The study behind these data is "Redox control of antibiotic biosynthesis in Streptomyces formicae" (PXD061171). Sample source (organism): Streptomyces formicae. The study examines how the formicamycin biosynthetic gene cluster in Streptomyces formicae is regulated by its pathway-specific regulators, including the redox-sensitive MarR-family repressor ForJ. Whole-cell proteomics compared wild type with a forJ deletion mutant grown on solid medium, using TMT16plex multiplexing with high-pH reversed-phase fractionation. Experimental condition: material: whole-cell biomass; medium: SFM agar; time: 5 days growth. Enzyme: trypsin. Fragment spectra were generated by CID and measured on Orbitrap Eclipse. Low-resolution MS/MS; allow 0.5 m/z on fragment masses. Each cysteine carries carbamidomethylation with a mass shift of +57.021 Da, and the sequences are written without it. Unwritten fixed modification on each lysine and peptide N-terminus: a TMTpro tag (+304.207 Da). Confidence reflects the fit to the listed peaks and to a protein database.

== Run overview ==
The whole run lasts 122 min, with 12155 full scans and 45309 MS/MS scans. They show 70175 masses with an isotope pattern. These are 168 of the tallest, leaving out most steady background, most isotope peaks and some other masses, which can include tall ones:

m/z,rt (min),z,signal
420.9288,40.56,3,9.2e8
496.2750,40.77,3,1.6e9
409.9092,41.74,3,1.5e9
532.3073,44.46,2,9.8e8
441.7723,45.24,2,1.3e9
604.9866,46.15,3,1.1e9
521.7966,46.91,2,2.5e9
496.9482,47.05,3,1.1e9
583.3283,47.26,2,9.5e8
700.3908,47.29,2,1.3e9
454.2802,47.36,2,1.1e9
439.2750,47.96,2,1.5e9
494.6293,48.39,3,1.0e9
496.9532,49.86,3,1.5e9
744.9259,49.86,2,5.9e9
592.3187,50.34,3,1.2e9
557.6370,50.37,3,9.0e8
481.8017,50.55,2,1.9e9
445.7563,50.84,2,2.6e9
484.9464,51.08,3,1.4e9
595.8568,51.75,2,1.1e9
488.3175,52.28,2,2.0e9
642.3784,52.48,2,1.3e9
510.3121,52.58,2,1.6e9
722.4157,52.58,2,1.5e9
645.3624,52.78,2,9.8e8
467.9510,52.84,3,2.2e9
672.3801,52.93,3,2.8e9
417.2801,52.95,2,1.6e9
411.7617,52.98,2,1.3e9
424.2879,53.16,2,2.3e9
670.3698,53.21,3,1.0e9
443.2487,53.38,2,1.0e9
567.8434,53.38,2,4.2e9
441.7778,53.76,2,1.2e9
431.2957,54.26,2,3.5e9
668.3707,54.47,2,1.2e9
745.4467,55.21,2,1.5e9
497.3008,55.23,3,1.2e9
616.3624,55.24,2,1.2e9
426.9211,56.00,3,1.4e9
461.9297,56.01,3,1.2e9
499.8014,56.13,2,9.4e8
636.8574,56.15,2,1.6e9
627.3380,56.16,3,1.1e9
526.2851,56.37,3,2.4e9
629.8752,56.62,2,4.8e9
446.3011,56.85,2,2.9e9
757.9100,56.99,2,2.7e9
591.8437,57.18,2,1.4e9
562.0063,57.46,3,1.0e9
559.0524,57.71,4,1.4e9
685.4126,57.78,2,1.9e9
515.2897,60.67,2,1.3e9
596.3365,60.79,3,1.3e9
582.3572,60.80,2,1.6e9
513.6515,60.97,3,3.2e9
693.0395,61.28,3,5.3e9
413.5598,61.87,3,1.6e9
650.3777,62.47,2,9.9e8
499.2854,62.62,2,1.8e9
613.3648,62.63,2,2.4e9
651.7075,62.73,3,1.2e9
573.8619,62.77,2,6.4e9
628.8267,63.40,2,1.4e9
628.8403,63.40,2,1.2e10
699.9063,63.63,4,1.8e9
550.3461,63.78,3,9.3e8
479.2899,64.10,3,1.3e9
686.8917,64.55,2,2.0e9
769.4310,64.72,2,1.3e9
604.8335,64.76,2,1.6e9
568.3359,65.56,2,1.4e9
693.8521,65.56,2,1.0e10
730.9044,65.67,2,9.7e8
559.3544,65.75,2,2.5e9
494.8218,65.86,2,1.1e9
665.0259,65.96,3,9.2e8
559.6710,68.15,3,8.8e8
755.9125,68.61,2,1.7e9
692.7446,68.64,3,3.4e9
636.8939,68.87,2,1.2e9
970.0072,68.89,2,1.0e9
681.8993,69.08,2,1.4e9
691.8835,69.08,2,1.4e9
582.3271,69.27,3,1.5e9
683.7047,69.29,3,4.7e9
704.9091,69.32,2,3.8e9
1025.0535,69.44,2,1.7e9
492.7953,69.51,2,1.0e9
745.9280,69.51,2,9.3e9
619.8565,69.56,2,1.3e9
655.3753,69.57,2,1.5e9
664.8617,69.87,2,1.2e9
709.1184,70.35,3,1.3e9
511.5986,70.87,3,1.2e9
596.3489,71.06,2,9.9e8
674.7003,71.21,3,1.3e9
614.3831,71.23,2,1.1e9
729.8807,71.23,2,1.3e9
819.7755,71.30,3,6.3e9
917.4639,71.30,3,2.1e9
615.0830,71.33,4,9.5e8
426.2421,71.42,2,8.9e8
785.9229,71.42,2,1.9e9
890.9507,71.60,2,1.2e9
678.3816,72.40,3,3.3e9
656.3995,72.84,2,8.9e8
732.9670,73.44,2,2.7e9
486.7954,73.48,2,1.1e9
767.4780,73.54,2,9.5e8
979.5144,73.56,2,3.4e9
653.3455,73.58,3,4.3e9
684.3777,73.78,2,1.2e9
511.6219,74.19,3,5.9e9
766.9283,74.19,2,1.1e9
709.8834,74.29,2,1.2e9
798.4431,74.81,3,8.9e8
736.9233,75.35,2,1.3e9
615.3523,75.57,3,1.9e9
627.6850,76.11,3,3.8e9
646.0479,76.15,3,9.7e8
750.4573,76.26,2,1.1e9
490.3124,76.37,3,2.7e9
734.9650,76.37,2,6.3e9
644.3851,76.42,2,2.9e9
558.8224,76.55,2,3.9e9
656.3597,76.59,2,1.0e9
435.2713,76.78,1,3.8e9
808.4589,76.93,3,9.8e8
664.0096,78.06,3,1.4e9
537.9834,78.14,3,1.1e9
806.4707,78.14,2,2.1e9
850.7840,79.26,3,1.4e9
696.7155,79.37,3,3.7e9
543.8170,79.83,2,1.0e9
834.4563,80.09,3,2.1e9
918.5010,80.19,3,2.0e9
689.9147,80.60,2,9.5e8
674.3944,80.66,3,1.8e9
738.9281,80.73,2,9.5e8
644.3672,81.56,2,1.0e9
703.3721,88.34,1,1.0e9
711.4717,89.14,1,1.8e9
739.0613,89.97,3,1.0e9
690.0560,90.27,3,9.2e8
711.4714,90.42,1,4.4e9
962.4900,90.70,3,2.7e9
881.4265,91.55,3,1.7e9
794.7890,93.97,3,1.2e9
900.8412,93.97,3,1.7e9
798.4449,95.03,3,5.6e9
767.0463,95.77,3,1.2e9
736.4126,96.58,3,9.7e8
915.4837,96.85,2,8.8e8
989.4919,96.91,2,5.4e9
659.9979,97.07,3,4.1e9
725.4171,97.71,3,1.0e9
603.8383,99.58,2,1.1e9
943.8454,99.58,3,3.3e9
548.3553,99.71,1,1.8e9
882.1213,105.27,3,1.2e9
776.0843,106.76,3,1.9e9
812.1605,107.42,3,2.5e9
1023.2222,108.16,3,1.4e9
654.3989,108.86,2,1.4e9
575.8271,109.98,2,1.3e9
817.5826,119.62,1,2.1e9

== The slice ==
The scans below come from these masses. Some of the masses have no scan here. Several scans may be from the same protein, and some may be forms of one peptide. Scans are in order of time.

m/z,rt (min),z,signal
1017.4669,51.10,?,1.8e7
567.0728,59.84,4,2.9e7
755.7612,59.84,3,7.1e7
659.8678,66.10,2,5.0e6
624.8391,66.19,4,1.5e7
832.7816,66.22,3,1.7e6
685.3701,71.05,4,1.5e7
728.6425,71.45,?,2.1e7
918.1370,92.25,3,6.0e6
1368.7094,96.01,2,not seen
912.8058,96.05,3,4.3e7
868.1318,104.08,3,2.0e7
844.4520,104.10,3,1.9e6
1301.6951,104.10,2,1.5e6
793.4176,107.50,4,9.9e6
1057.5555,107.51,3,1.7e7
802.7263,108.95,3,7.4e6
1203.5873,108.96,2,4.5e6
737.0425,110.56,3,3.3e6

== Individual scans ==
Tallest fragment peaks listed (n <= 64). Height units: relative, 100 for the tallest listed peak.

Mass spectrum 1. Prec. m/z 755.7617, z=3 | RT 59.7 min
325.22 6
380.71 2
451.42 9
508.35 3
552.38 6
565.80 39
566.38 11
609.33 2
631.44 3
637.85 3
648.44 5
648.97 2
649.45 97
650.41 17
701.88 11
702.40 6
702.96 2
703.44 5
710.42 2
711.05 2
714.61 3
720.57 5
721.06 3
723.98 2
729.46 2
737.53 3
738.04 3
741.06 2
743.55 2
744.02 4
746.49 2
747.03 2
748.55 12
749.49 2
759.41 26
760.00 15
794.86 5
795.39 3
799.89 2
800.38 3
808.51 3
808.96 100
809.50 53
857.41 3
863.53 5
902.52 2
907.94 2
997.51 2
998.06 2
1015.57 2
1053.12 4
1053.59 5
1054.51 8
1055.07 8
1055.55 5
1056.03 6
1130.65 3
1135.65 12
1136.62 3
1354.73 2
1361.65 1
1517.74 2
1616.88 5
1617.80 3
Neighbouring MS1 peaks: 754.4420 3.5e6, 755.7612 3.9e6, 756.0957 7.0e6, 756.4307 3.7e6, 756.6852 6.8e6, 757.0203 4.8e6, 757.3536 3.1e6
Rank 1: ARVEAALDSGQDVPTK, 0.99
From: DNA-directed RNA polymerase subunit beta (rpoB, A0A291QE99)
Identified fragments: 325.22 y3++; 451.42 y1; 508.35 b7++; 552.38 y2; 565.80 b8++; 609.33 b9++; 637.85 b10++; 649.45 y3; 650.41 y3 iso1; 701.88 b11++; 748.55 y4; 749.49 y4 iso1; 759.41 b12++; 808.96 b13++; 857.41 b14++; 863.53 y5; 902.52 b6; 907.94 b15++; 1015.57 b7; 1130.65 b8; 1135.65 y8; 1136.62 y8 iso1; 1517.74 b12; 1616.88 b13

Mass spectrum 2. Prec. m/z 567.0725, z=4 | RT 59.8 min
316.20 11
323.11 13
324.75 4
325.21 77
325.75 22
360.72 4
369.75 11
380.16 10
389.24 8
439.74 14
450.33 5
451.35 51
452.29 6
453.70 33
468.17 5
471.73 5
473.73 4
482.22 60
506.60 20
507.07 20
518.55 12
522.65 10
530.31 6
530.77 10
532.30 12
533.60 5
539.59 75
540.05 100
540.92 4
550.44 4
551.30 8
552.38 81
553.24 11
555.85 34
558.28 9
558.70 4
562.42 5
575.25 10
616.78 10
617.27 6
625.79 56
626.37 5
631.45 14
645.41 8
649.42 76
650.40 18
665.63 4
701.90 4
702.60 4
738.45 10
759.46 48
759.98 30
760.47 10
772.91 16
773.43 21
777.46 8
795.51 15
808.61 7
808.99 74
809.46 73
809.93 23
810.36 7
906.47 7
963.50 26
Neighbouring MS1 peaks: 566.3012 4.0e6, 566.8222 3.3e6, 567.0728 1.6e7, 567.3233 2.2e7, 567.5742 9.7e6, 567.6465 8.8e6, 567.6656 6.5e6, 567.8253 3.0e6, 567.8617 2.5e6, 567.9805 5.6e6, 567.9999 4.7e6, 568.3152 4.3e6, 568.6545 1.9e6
Same neutral mass as scan 1, in a different charge state and at about the same time. The peaks in common include that scan's b11++, b12++, b13++, y1, y2, y3 and y3++.
Rank 1: ARVEAALDSGQDVPTK, 0.99
From: DNA-directed RNA polymerase subunit beta (rpoB, A0A291QE99)
Identified fragments: 316.20 b3++; 325.21 y3++; 451.35 y1; 452.29 y1 iso1; 532.30 b2; 552.38 y2; 553.24 y2 iso1; 625.79 y9++; 631.45 b3; 649.42 y3; 650.40 y3 iso1; 701.90 b11++; 759.46 b12++; 808.99 b13++

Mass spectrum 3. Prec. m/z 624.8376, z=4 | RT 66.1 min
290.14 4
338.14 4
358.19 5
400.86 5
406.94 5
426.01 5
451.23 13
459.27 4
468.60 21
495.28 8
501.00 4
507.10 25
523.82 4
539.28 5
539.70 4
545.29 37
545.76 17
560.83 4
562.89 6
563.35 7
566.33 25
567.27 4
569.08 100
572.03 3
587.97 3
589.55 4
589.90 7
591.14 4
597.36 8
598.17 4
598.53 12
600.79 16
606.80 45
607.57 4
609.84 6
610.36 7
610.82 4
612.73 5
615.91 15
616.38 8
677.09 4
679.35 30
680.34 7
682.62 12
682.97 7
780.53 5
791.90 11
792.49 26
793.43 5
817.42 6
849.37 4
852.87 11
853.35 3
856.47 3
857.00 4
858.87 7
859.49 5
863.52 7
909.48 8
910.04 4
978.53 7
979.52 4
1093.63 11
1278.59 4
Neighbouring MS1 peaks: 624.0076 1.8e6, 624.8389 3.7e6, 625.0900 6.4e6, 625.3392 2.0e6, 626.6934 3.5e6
Rank 1: KDHTQGQDDALLDIYR, 0.99
From: DNA-directed RNA polymerase subunit beta (rpoB, A0A291QE99)
Identified fragments: 338.14 y2; 451.23 y3; 495.28 b3++; 507.10 b8+++; 545.29 b9+++; 566.33 y4; 567.27 y4 iso1; 569.08 b10+++; 606.80 b11+++; 609.84 b5++; 679.35 y5; 680.34 y5 iso1; 792.49 y6; 793.43 y6 iso1; 817.42 b9++; 852.87 b10++; 863.52 y7; 909.48 b11++; 978.53 y8; 979.52 y8 iso1; 1093.63 y9; 1278.59 y11

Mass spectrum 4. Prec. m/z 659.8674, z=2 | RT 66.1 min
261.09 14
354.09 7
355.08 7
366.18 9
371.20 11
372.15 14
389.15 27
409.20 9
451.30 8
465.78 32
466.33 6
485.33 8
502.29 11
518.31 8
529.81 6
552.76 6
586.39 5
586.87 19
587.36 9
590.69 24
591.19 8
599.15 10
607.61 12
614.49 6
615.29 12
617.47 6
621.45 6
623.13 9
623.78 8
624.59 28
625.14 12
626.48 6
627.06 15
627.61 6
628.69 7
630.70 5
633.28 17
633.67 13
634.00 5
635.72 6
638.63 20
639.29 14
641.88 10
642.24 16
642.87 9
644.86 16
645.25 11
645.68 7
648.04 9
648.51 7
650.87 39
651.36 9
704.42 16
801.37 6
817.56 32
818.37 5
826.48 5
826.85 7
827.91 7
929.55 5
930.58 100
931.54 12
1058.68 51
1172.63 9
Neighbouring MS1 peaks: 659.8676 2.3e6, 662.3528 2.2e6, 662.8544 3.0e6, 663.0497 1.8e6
Rank 1: NVGELIQNQ, 0.99
From: DNA-directed RNA polymerase subunit beta (rpoB, A0A291QE99)
Identified fragments: 261.09 y2; 371.20 y3-H2O; 372.15 y3-NH3; 389.15 y3; 502.29 y4; 518.31 b2; 615.29 y5; 650.87 parent-H2O++; 704.42 b4; 801.37 y7; 817.56 b5; 818.37 b5 iso1; 930.58 b6; 931.54 b6 iso1; 1058.68 b7; 1172.63 b8

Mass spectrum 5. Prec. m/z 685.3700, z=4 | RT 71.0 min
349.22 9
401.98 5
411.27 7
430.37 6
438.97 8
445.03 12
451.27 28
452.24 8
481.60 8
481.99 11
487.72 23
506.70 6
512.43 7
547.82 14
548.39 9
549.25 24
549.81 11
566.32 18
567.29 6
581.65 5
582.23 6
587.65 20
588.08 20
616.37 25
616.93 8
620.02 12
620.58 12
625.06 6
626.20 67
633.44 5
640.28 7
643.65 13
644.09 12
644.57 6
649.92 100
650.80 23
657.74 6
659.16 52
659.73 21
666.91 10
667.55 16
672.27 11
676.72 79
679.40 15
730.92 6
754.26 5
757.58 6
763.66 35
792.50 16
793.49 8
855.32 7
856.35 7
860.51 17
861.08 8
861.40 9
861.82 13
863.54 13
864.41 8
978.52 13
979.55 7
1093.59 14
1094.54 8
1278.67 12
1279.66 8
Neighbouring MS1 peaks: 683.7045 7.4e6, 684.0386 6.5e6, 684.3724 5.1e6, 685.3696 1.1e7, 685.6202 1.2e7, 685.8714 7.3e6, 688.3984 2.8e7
Relative to scan 3, this peptide measures about 242.13 Da heavier. Recurring here: scan 3's y3, y4, y5, y6, y7, y8, y9 and y11. Moved by the same mass, divided by the ion's charge: that scan's b3++ to 616.37 (b5++ here), b5++ to 730.92 (b7++ here), b9+++ to 626.20 (b11+++ here), b10+++ to 649.92 (b12+++ here).
Rank 1: LEKDHTQGQDDALLDIYR, 0.99
From: DNA-directed RNA polymerase subunit beta (rpoB, A0A291QE99)
Identified fragments: 451.27 y3; 452.24 y3 iso1; 549.25 y4-NH3 or y14+++; 566.32 y4; 567.29 y4 iso1; 587.65 y15+++ or b10+++; 616.37 b5++; 626.20 b11+++; 649.92 b12+++; 666.91 b6++; 679.40 y5; 730.92 b7++; 754.26 y13++; 763.66 b15+++; 792.50 y6; 793.49 y6 iso1; 863.54 y7; 864.41 y7 iso1; 978.52 y8; 1093.59 y9; 1094.54 y9 iso1; 1278.67 y11; 1279.66 y11 iso1

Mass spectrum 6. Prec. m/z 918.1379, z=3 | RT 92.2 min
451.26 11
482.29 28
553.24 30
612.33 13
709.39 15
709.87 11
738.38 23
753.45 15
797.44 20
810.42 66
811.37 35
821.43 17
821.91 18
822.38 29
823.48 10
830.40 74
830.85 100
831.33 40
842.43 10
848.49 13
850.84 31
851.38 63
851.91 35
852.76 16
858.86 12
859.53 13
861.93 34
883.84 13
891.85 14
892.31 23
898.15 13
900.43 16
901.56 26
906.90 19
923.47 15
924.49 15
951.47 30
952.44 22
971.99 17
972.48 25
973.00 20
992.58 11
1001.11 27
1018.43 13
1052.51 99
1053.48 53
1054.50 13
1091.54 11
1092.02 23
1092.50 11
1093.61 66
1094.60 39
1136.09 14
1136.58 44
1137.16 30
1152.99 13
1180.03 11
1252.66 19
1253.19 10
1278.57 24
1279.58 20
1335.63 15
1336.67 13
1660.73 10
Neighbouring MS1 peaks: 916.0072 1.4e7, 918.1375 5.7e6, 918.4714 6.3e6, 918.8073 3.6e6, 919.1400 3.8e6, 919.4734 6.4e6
Rank 1: M(ox)CPIETPEGPNIGLIGSLASYGR, 0.99
From: DNA-directed RNA polymerase subunit beta (rpoB, A0A291QE99)
Identified fragments: 482.29 y4; 553.24 y5; 612.33 b2; 709.87 y14++; 738.38 y15++; 753.45 y7; 810.42 y8; 811.37 y8 iso1; 821.43 b12-H2O++; 822.38 b4; 823.48 b4 iso1; 830.85 b12++; 851.38 y17++; 858.86 b13++; 901.56 y18++; 923.47 y9; 951.47 b5; 952.44 b5 iso1; 972.48 b15++; 1052.51 b6; 1053.48 b6 iso1; 1091.54 b18-H2O++; 1093.61 y11; 1094.60 y11 iso1; 1136.58 b19++; 1278.57 b8; 1279.58 b8 iso1; 1335.63 b9; 1336.67 b9 iso1

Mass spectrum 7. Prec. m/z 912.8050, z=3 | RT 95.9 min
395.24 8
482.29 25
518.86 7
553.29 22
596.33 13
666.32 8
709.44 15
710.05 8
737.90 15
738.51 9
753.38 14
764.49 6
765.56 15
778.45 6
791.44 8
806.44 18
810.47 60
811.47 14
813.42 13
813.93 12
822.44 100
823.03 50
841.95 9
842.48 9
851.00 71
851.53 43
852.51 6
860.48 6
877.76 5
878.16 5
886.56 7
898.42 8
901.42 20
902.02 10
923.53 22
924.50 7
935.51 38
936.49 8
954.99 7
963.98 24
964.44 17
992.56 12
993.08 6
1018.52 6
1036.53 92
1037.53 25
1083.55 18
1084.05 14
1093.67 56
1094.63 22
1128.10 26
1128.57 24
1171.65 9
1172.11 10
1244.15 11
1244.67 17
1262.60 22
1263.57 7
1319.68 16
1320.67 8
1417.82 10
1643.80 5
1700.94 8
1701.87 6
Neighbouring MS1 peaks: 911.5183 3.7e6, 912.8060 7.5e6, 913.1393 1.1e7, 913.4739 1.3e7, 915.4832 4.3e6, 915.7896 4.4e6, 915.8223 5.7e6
Against scan 6, the neutral mass is about 16.00 Da lighter. Recurring here: scan 6's y5, y7, y8, y9, y11, y14++, y15++ and y18++. Shifted by that mass: that scan's b2 to 596.33, b4 to 806.44, b5 to 935.51, b8 to 1262.60, b9 to 1319.68.
Rank 1: MCPIETPEGPNIGLIGSLASYGR, 0.99
From: DNA-directed RNA polymerase subunit beta (rpoB, A0A291QE99)
Identified fragments: 395.24 y3; 482.29 y4; 553.29 y5; 596.33 b2; 666.32 y6; 709.44 y14++; 737.90 y15++; 753.38 y7; 778.45 a4; 806.44 b4; 810.47 y8; 811.47 y8 iso1; 813.42 b12-H2O++; 822.44 b12++; 841.95 b13-H2O++ or y17-H2O++; 851.00 y17++ or b13++; 898.42 b14-H2O++; 901.42 y18++; 923.53 y9; 924.50 y9 iso1; 935.51 b5; 936.49 b5 iso1; 954.99 b15-H2O++; 963.98 b15++; 992.56 b16++; 1036.53 b6 or y10; 1083.55 b18-H2O++; 1093.67 y11; 1094.63 y11 iso1; 1128.10 b19++; 1171.65 b20++; 1244.15 b21-H2O++; 1262.60 b8; 1263.57 b8 iso1; 1319.68 b9; 1417.82 y14; 1643.80 b12; 1700.94 y17 or b13

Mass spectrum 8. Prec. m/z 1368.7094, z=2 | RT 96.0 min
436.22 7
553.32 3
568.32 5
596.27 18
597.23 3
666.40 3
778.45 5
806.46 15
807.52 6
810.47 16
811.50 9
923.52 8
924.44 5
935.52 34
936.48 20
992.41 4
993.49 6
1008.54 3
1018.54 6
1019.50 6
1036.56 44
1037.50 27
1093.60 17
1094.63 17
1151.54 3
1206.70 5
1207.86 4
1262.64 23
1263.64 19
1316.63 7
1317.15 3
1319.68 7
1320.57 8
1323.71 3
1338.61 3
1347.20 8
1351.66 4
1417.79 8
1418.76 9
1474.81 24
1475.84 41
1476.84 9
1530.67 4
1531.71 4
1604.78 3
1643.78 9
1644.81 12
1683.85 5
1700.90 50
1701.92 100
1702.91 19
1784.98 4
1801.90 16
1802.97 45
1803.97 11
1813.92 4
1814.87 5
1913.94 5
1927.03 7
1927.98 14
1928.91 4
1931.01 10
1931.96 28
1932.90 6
The same neutral mass as scan 7, in a different charge state and at about the same time. The peaks in common include scan 7's b9, b12, y5, y6, y8, y9, y11 and y14.
Rank 1: MCPIETPEGPNIGLIGSLASYGR, 0.99
From: DNA-directed RNA polymerase subunit beta (rpoB, A0A291QE99)
Identified fragments: 436.22 b1; 553.32 y5; 568.32 a2; 596.27 b2; 597.23 b2 iso1; 666.40 y6; 778.45 a4; 806.46 b4; 807.52 b4 iso1; 810.47 y8; 811.50 y8 iso1; 923.52 y9; 924.44 y9 iso1; 935.52 b5; 936.48 b5 iso1; 1008.54 a6; 1018.54 b6-H2O; 1036.56 y10 or b6; 1093.60 y11; 1206.70 y12; 1207.86 y12 iso1; 1262.64 b8; 1263.64 b8 iso1; 1319.68 b9; 1417.79 y14; 1474.81 y15; 1530.67 b11; 1531.71 b11 iso1; 1643.78 b12; 1700.90 y17; 1784.98 y18-NH3; 1801.90 y18; 1813.92 b14; 1814.87 b14 iso1; 1913.94 y19-NH3; 1927.03 b15; 1931.01 y19

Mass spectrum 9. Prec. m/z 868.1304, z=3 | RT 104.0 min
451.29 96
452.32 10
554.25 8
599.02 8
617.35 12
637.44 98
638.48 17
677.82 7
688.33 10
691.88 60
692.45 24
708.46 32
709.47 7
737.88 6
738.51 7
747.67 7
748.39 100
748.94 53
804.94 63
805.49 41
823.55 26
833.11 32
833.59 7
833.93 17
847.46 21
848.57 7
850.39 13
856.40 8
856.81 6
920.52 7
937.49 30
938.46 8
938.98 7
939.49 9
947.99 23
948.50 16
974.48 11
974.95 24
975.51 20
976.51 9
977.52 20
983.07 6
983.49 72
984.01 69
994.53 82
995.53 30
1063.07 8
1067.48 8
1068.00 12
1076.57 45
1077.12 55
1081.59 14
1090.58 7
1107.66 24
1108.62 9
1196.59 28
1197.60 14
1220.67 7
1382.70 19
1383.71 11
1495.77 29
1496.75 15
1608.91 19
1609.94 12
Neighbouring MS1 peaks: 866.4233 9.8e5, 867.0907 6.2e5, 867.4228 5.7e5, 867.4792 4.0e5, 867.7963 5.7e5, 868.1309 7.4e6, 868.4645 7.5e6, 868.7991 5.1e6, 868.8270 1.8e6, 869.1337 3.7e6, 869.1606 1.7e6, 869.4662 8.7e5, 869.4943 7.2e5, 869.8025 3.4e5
Rank 1: ALQTESFDWLLGNDAWK, 0.99
From: DNA-directed RNA polymerase subunit beta (rpoB, A0A291QE99)
Identified fragments: 451.29 y1; 452.32 y1 iso1; 554.25 y7++; 599.02 b8++; 617.35 b3; 637.44 y2; 638.48 y2 iso1; 691.88 b9++; 708.46 y3; 709.47 y3 iso1; 748.39 b10++; 804.94 b11++; 823.55 y4; 833.59 b12++; 847.46 b5; 848.57 b5 iso1; 920.52 y5-NH3; 937.49 y5; 938.46 y5 iso1; 938.98 b14-H2O++; 947.99 b14++; 974.48 b15-H2O++; 977.52 y6-NH3; 983.49 b15++; 994.53 y6; 995.53 y6 iso1; 1067.48 b16-H2O++; 1076.57 b16++; 1081.59 b7; 1090.58 y7-NH3; 1107.66 y7; 1108.62 y7 iso1; 1196.59 b8; 1197.60 b8 iso1; 1220.67 y8; 1382.70 b9; 1383.71 b9 iso1; 1495.77 b10; 1496.75 b10 iso1; 1608.91 b11; 1609.94 b11 iso1

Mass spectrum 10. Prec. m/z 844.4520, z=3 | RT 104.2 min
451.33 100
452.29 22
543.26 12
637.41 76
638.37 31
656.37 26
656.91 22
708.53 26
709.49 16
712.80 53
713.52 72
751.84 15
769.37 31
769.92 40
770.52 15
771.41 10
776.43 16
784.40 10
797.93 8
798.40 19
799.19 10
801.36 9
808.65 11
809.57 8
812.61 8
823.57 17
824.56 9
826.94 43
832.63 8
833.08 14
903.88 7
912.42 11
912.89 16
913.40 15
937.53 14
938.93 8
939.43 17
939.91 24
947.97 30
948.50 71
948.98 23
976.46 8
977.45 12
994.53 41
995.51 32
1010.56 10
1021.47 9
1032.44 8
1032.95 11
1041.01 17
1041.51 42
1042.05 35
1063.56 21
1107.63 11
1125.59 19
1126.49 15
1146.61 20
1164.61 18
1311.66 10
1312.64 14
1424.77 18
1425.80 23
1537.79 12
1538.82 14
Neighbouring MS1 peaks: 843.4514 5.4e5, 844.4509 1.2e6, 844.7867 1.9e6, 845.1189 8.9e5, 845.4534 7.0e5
Relative to scan 9, the neutral mass is about 71.04 Da lighter. The peaks in common include scan 9's y1, y2, y3, y4, y5, y6 and y7. Shifted by that mass, divided by the ion's charge: that scan's b5 to 776.43 (b4 here), b7 to 1010.56 (b6 here), b8 to 1125.59 (b7 here), b9 to 1311.66 (b8 here), b9++ to 656.37 (b8++ here).
Rank 1: LQTESFDWLLGNDAWK, 0.99
From: DNA-directed RNA polymerase subunit beta (rpoB, A0A291QE99)
Identified fragments: 451.33 y1; 452.29 y1 iso1; 637.41 y2; 638.37 y2 iso1; 656.37 b8++; 708.53 y3; 709.49 y3 iso1; 712.80 b9++; 769.37 b10++; 776.43 b4; 798.40 b11++; 823.57 y4; 824.56 y4 iso1; 912.42 b13++; 937.53 y5; 947.97 b14++; 994.53 y6; 995.51 y6 iso1; 1010.56 b6; 1041.51 b15++; 1107.63 y7; 1125.59 b7; 1126.49 b7 iso1; 1311.66 b8; 1424.77 b9; 1537.79 b10; 1538.82 b10 iso1

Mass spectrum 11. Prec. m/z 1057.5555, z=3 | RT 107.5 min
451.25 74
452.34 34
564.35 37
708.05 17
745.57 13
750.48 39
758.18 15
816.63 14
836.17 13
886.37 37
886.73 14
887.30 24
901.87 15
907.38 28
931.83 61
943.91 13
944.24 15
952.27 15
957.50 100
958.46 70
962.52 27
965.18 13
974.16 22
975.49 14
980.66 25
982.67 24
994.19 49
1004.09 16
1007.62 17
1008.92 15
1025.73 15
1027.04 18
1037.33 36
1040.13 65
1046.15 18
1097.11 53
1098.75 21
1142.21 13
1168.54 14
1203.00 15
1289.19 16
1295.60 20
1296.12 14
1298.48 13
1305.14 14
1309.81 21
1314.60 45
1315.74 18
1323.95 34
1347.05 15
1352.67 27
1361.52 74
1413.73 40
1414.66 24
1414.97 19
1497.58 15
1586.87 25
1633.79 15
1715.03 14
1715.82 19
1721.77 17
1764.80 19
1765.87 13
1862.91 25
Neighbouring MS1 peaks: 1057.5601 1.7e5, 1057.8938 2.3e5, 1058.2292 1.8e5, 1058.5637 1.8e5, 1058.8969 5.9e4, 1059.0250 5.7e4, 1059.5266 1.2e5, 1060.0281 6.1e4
Rank 1: DFTFAAPLFVTAEFTNNETGEIK, 0.90
From: DNA-directed RNA polymerase subunit beta (rpoB, A0A291QE99)
Identified fragments: 451.25 y1; 564.35 y2; 750.48 y4; 758.18 b11++; 886.37 b5; 931.83 b14++; 957.50 b6; 958.46 b6 iso1; 962.52 y6-H2O; 980.66 y6; 1098.75 y17-H2O++; 1314.60 b9; 1315.74 b9 iso1; 1413.73 b10; 1414.66 b10 iso1

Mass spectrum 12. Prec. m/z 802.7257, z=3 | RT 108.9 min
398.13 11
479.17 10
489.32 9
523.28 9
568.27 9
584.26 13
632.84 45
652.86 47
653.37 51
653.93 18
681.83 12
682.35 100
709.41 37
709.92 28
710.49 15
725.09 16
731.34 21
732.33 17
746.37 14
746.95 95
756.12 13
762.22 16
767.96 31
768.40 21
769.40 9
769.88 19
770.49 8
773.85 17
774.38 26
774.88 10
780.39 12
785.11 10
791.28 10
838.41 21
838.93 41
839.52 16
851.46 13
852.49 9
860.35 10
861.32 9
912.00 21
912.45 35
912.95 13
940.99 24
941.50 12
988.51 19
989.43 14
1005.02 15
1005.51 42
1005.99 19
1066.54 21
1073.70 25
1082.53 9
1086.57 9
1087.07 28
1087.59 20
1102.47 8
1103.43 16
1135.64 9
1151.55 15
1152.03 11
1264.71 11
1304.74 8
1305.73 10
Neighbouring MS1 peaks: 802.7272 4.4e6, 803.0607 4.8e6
Rank 1: ALGWTTEQILEEFGEYES, 0.90
From: DNA-directed RNA polymerase subunit beta (rpoB, A0A291QE99)
Identified fragments: 398.13 y3; 489.32 b2; 584.26 y5; 652.86 b9++; 709.41 b10++; 731.34 y6; 773.85 b11++; 838.93 b12++; 860.35 y7; 912.45 b13++; 1005.51 b15++; 1086.57 b16++; 1102.47 y9; 1304.74 b9

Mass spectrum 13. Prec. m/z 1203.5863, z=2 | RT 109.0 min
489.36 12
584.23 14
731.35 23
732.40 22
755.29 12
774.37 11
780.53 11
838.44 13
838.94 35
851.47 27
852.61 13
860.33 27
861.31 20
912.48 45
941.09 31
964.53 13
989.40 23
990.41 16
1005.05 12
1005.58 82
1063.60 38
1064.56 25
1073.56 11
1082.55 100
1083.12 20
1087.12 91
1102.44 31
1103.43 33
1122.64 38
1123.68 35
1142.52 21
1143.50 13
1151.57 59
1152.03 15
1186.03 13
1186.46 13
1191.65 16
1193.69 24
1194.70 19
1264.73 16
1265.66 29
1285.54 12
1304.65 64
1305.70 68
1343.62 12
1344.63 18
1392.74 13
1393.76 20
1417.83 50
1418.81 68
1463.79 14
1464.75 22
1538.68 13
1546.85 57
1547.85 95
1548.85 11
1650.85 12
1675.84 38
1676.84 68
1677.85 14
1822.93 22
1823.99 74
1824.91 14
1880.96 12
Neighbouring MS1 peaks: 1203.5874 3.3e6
Same neutral mass as scan 12, in a different charge state and at about the same time. The peaks in common include that scan's b2, b9, y5, y6, y7 and y9.
Rank 1: ALGWTTEQILEEFGEYES, 0.99
From: DNA-directed RNA polymerase subunit beta (rpoB, A0A291QE99)
Identified fragments: 489.36 b2; 584.23 y5; 731.35 y6; 732.40 b4; 860.33 y7; 989.40 y8; 990.41 y8 iso1; 1063.60 b7; 1064.56 b7 iso1; 1102.44 y9; 1191.65 b8; 1304.65 b9; 1343.62 y11; 1417.83 b10; 1546.85 b11; 1675.84 b12; 1822.93 b13

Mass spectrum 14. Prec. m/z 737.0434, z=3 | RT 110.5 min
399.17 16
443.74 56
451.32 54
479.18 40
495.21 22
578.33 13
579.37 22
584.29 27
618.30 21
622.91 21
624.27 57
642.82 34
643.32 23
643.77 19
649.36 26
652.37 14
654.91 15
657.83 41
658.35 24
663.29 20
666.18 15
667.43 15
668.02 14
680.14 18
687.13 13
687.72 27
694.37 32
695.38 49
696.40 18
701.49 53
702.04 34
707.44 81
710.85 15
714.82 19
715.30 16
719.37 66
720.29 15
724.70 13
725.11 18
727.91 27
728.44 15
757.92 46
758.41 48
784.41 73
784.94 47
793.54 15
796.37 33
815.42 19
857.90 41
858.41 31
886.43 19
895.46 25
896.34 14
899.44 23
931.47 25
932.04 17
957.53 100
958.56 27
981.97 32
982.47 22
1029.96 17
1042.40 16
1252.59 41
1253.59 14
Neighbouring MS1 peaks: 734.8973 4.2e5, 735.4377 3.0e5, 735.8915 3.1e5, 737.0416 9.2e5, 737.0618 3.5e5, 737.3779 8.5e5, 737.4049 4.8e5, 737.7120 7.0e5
Relative to scan 11, this peptide measures about 961.54 Da lighter. Shared peaks include scan 11's b5, b6, b11++ and b14++.
Rank 1: DFTFAAPLFVTAEFTNN, 0.99
From: DNA-directed RNA polymerase subunit beta (rpoB, A0A291QE99)
Identified fragments: 495.21 y4; 584.29 b8++; 624.27 y5; 657.83 b9++; 695.38 y6; 696.40 y6 iso1; 707.44 b10++; 758.41 b11++; 784.41 b12-H2O++; 793.54 b12++; 796.37 y7; 815.42 b4; 857.90 b13++; 886.43 b5; 895.46 y8; 896.34 y8 iso1; 931.47 b14++; 957.53 b6; 958.56 b6 iso1; 981.97 b15++; 1042.40 y9; 1252.59 y11; 1253.59 y11 iso1

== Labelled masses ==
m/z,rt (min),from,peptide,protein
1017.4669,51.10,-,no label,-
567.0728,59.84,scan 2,ARVEAALDSGQDVPTK,rpoB
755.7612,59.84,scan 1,ARVEAALDSGQDVPTK,rpoB
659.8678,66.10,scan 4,NVGELIQNQ,rpoB
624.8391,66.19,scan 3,KDHTQGQDDALLDIYR,rpoB
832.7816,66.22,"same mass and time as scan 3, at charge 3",KDHTQGQDDALLDIYR,rpoB
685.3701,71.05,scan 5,LEKDHTQGQDDALLDIYR,rpoB
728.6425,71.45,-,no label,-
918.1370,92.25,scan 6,M(ox)CPIETPEGPNIGLIGSLASYGR,rpoB
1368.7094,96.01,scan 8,MCPIETPEGPNIGLIGSLASYGR,rpoB
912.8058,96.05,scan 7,MCPIETPEGPNIGLIGSLASYGR,rpoB
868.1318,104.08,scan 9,ALQTESFDWLLGNDAWK,rpoB
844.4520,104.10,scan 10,LQTESFDWLLGNDAWK,rpoB
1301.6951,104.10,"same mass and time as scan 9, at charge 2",ALQTESFDWLLGNDAWK,rpoB
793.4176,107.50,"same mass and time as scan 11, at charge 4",DFTFAAPLFVTAEFTNNETGEIK,rpoB
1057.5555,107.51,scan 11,DFTFAAPLFVTAEFTNNETGEIK,rpoB
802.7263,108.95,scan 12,ALGWTTEQILEEFGEYES,rpoB
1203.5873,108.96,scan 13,ALGWTTEQILEEFGEYES,rpoB
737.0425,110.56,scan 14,DFTFAAPLFVTAEFTNN,rpoB

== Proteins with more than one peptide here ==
- Scans 1, 2, 3, 4, 5, 6, 7, 8, 9, 10, 11, 12, 13 and 14: 10 peptides of DNA-directed RNA polymerase subunit beta (rpoB, A0A291QE99). These scans cover residues 39-71, 114-136, 228-245, 250-267, 366-374 and 469-491 of its 1161 residues.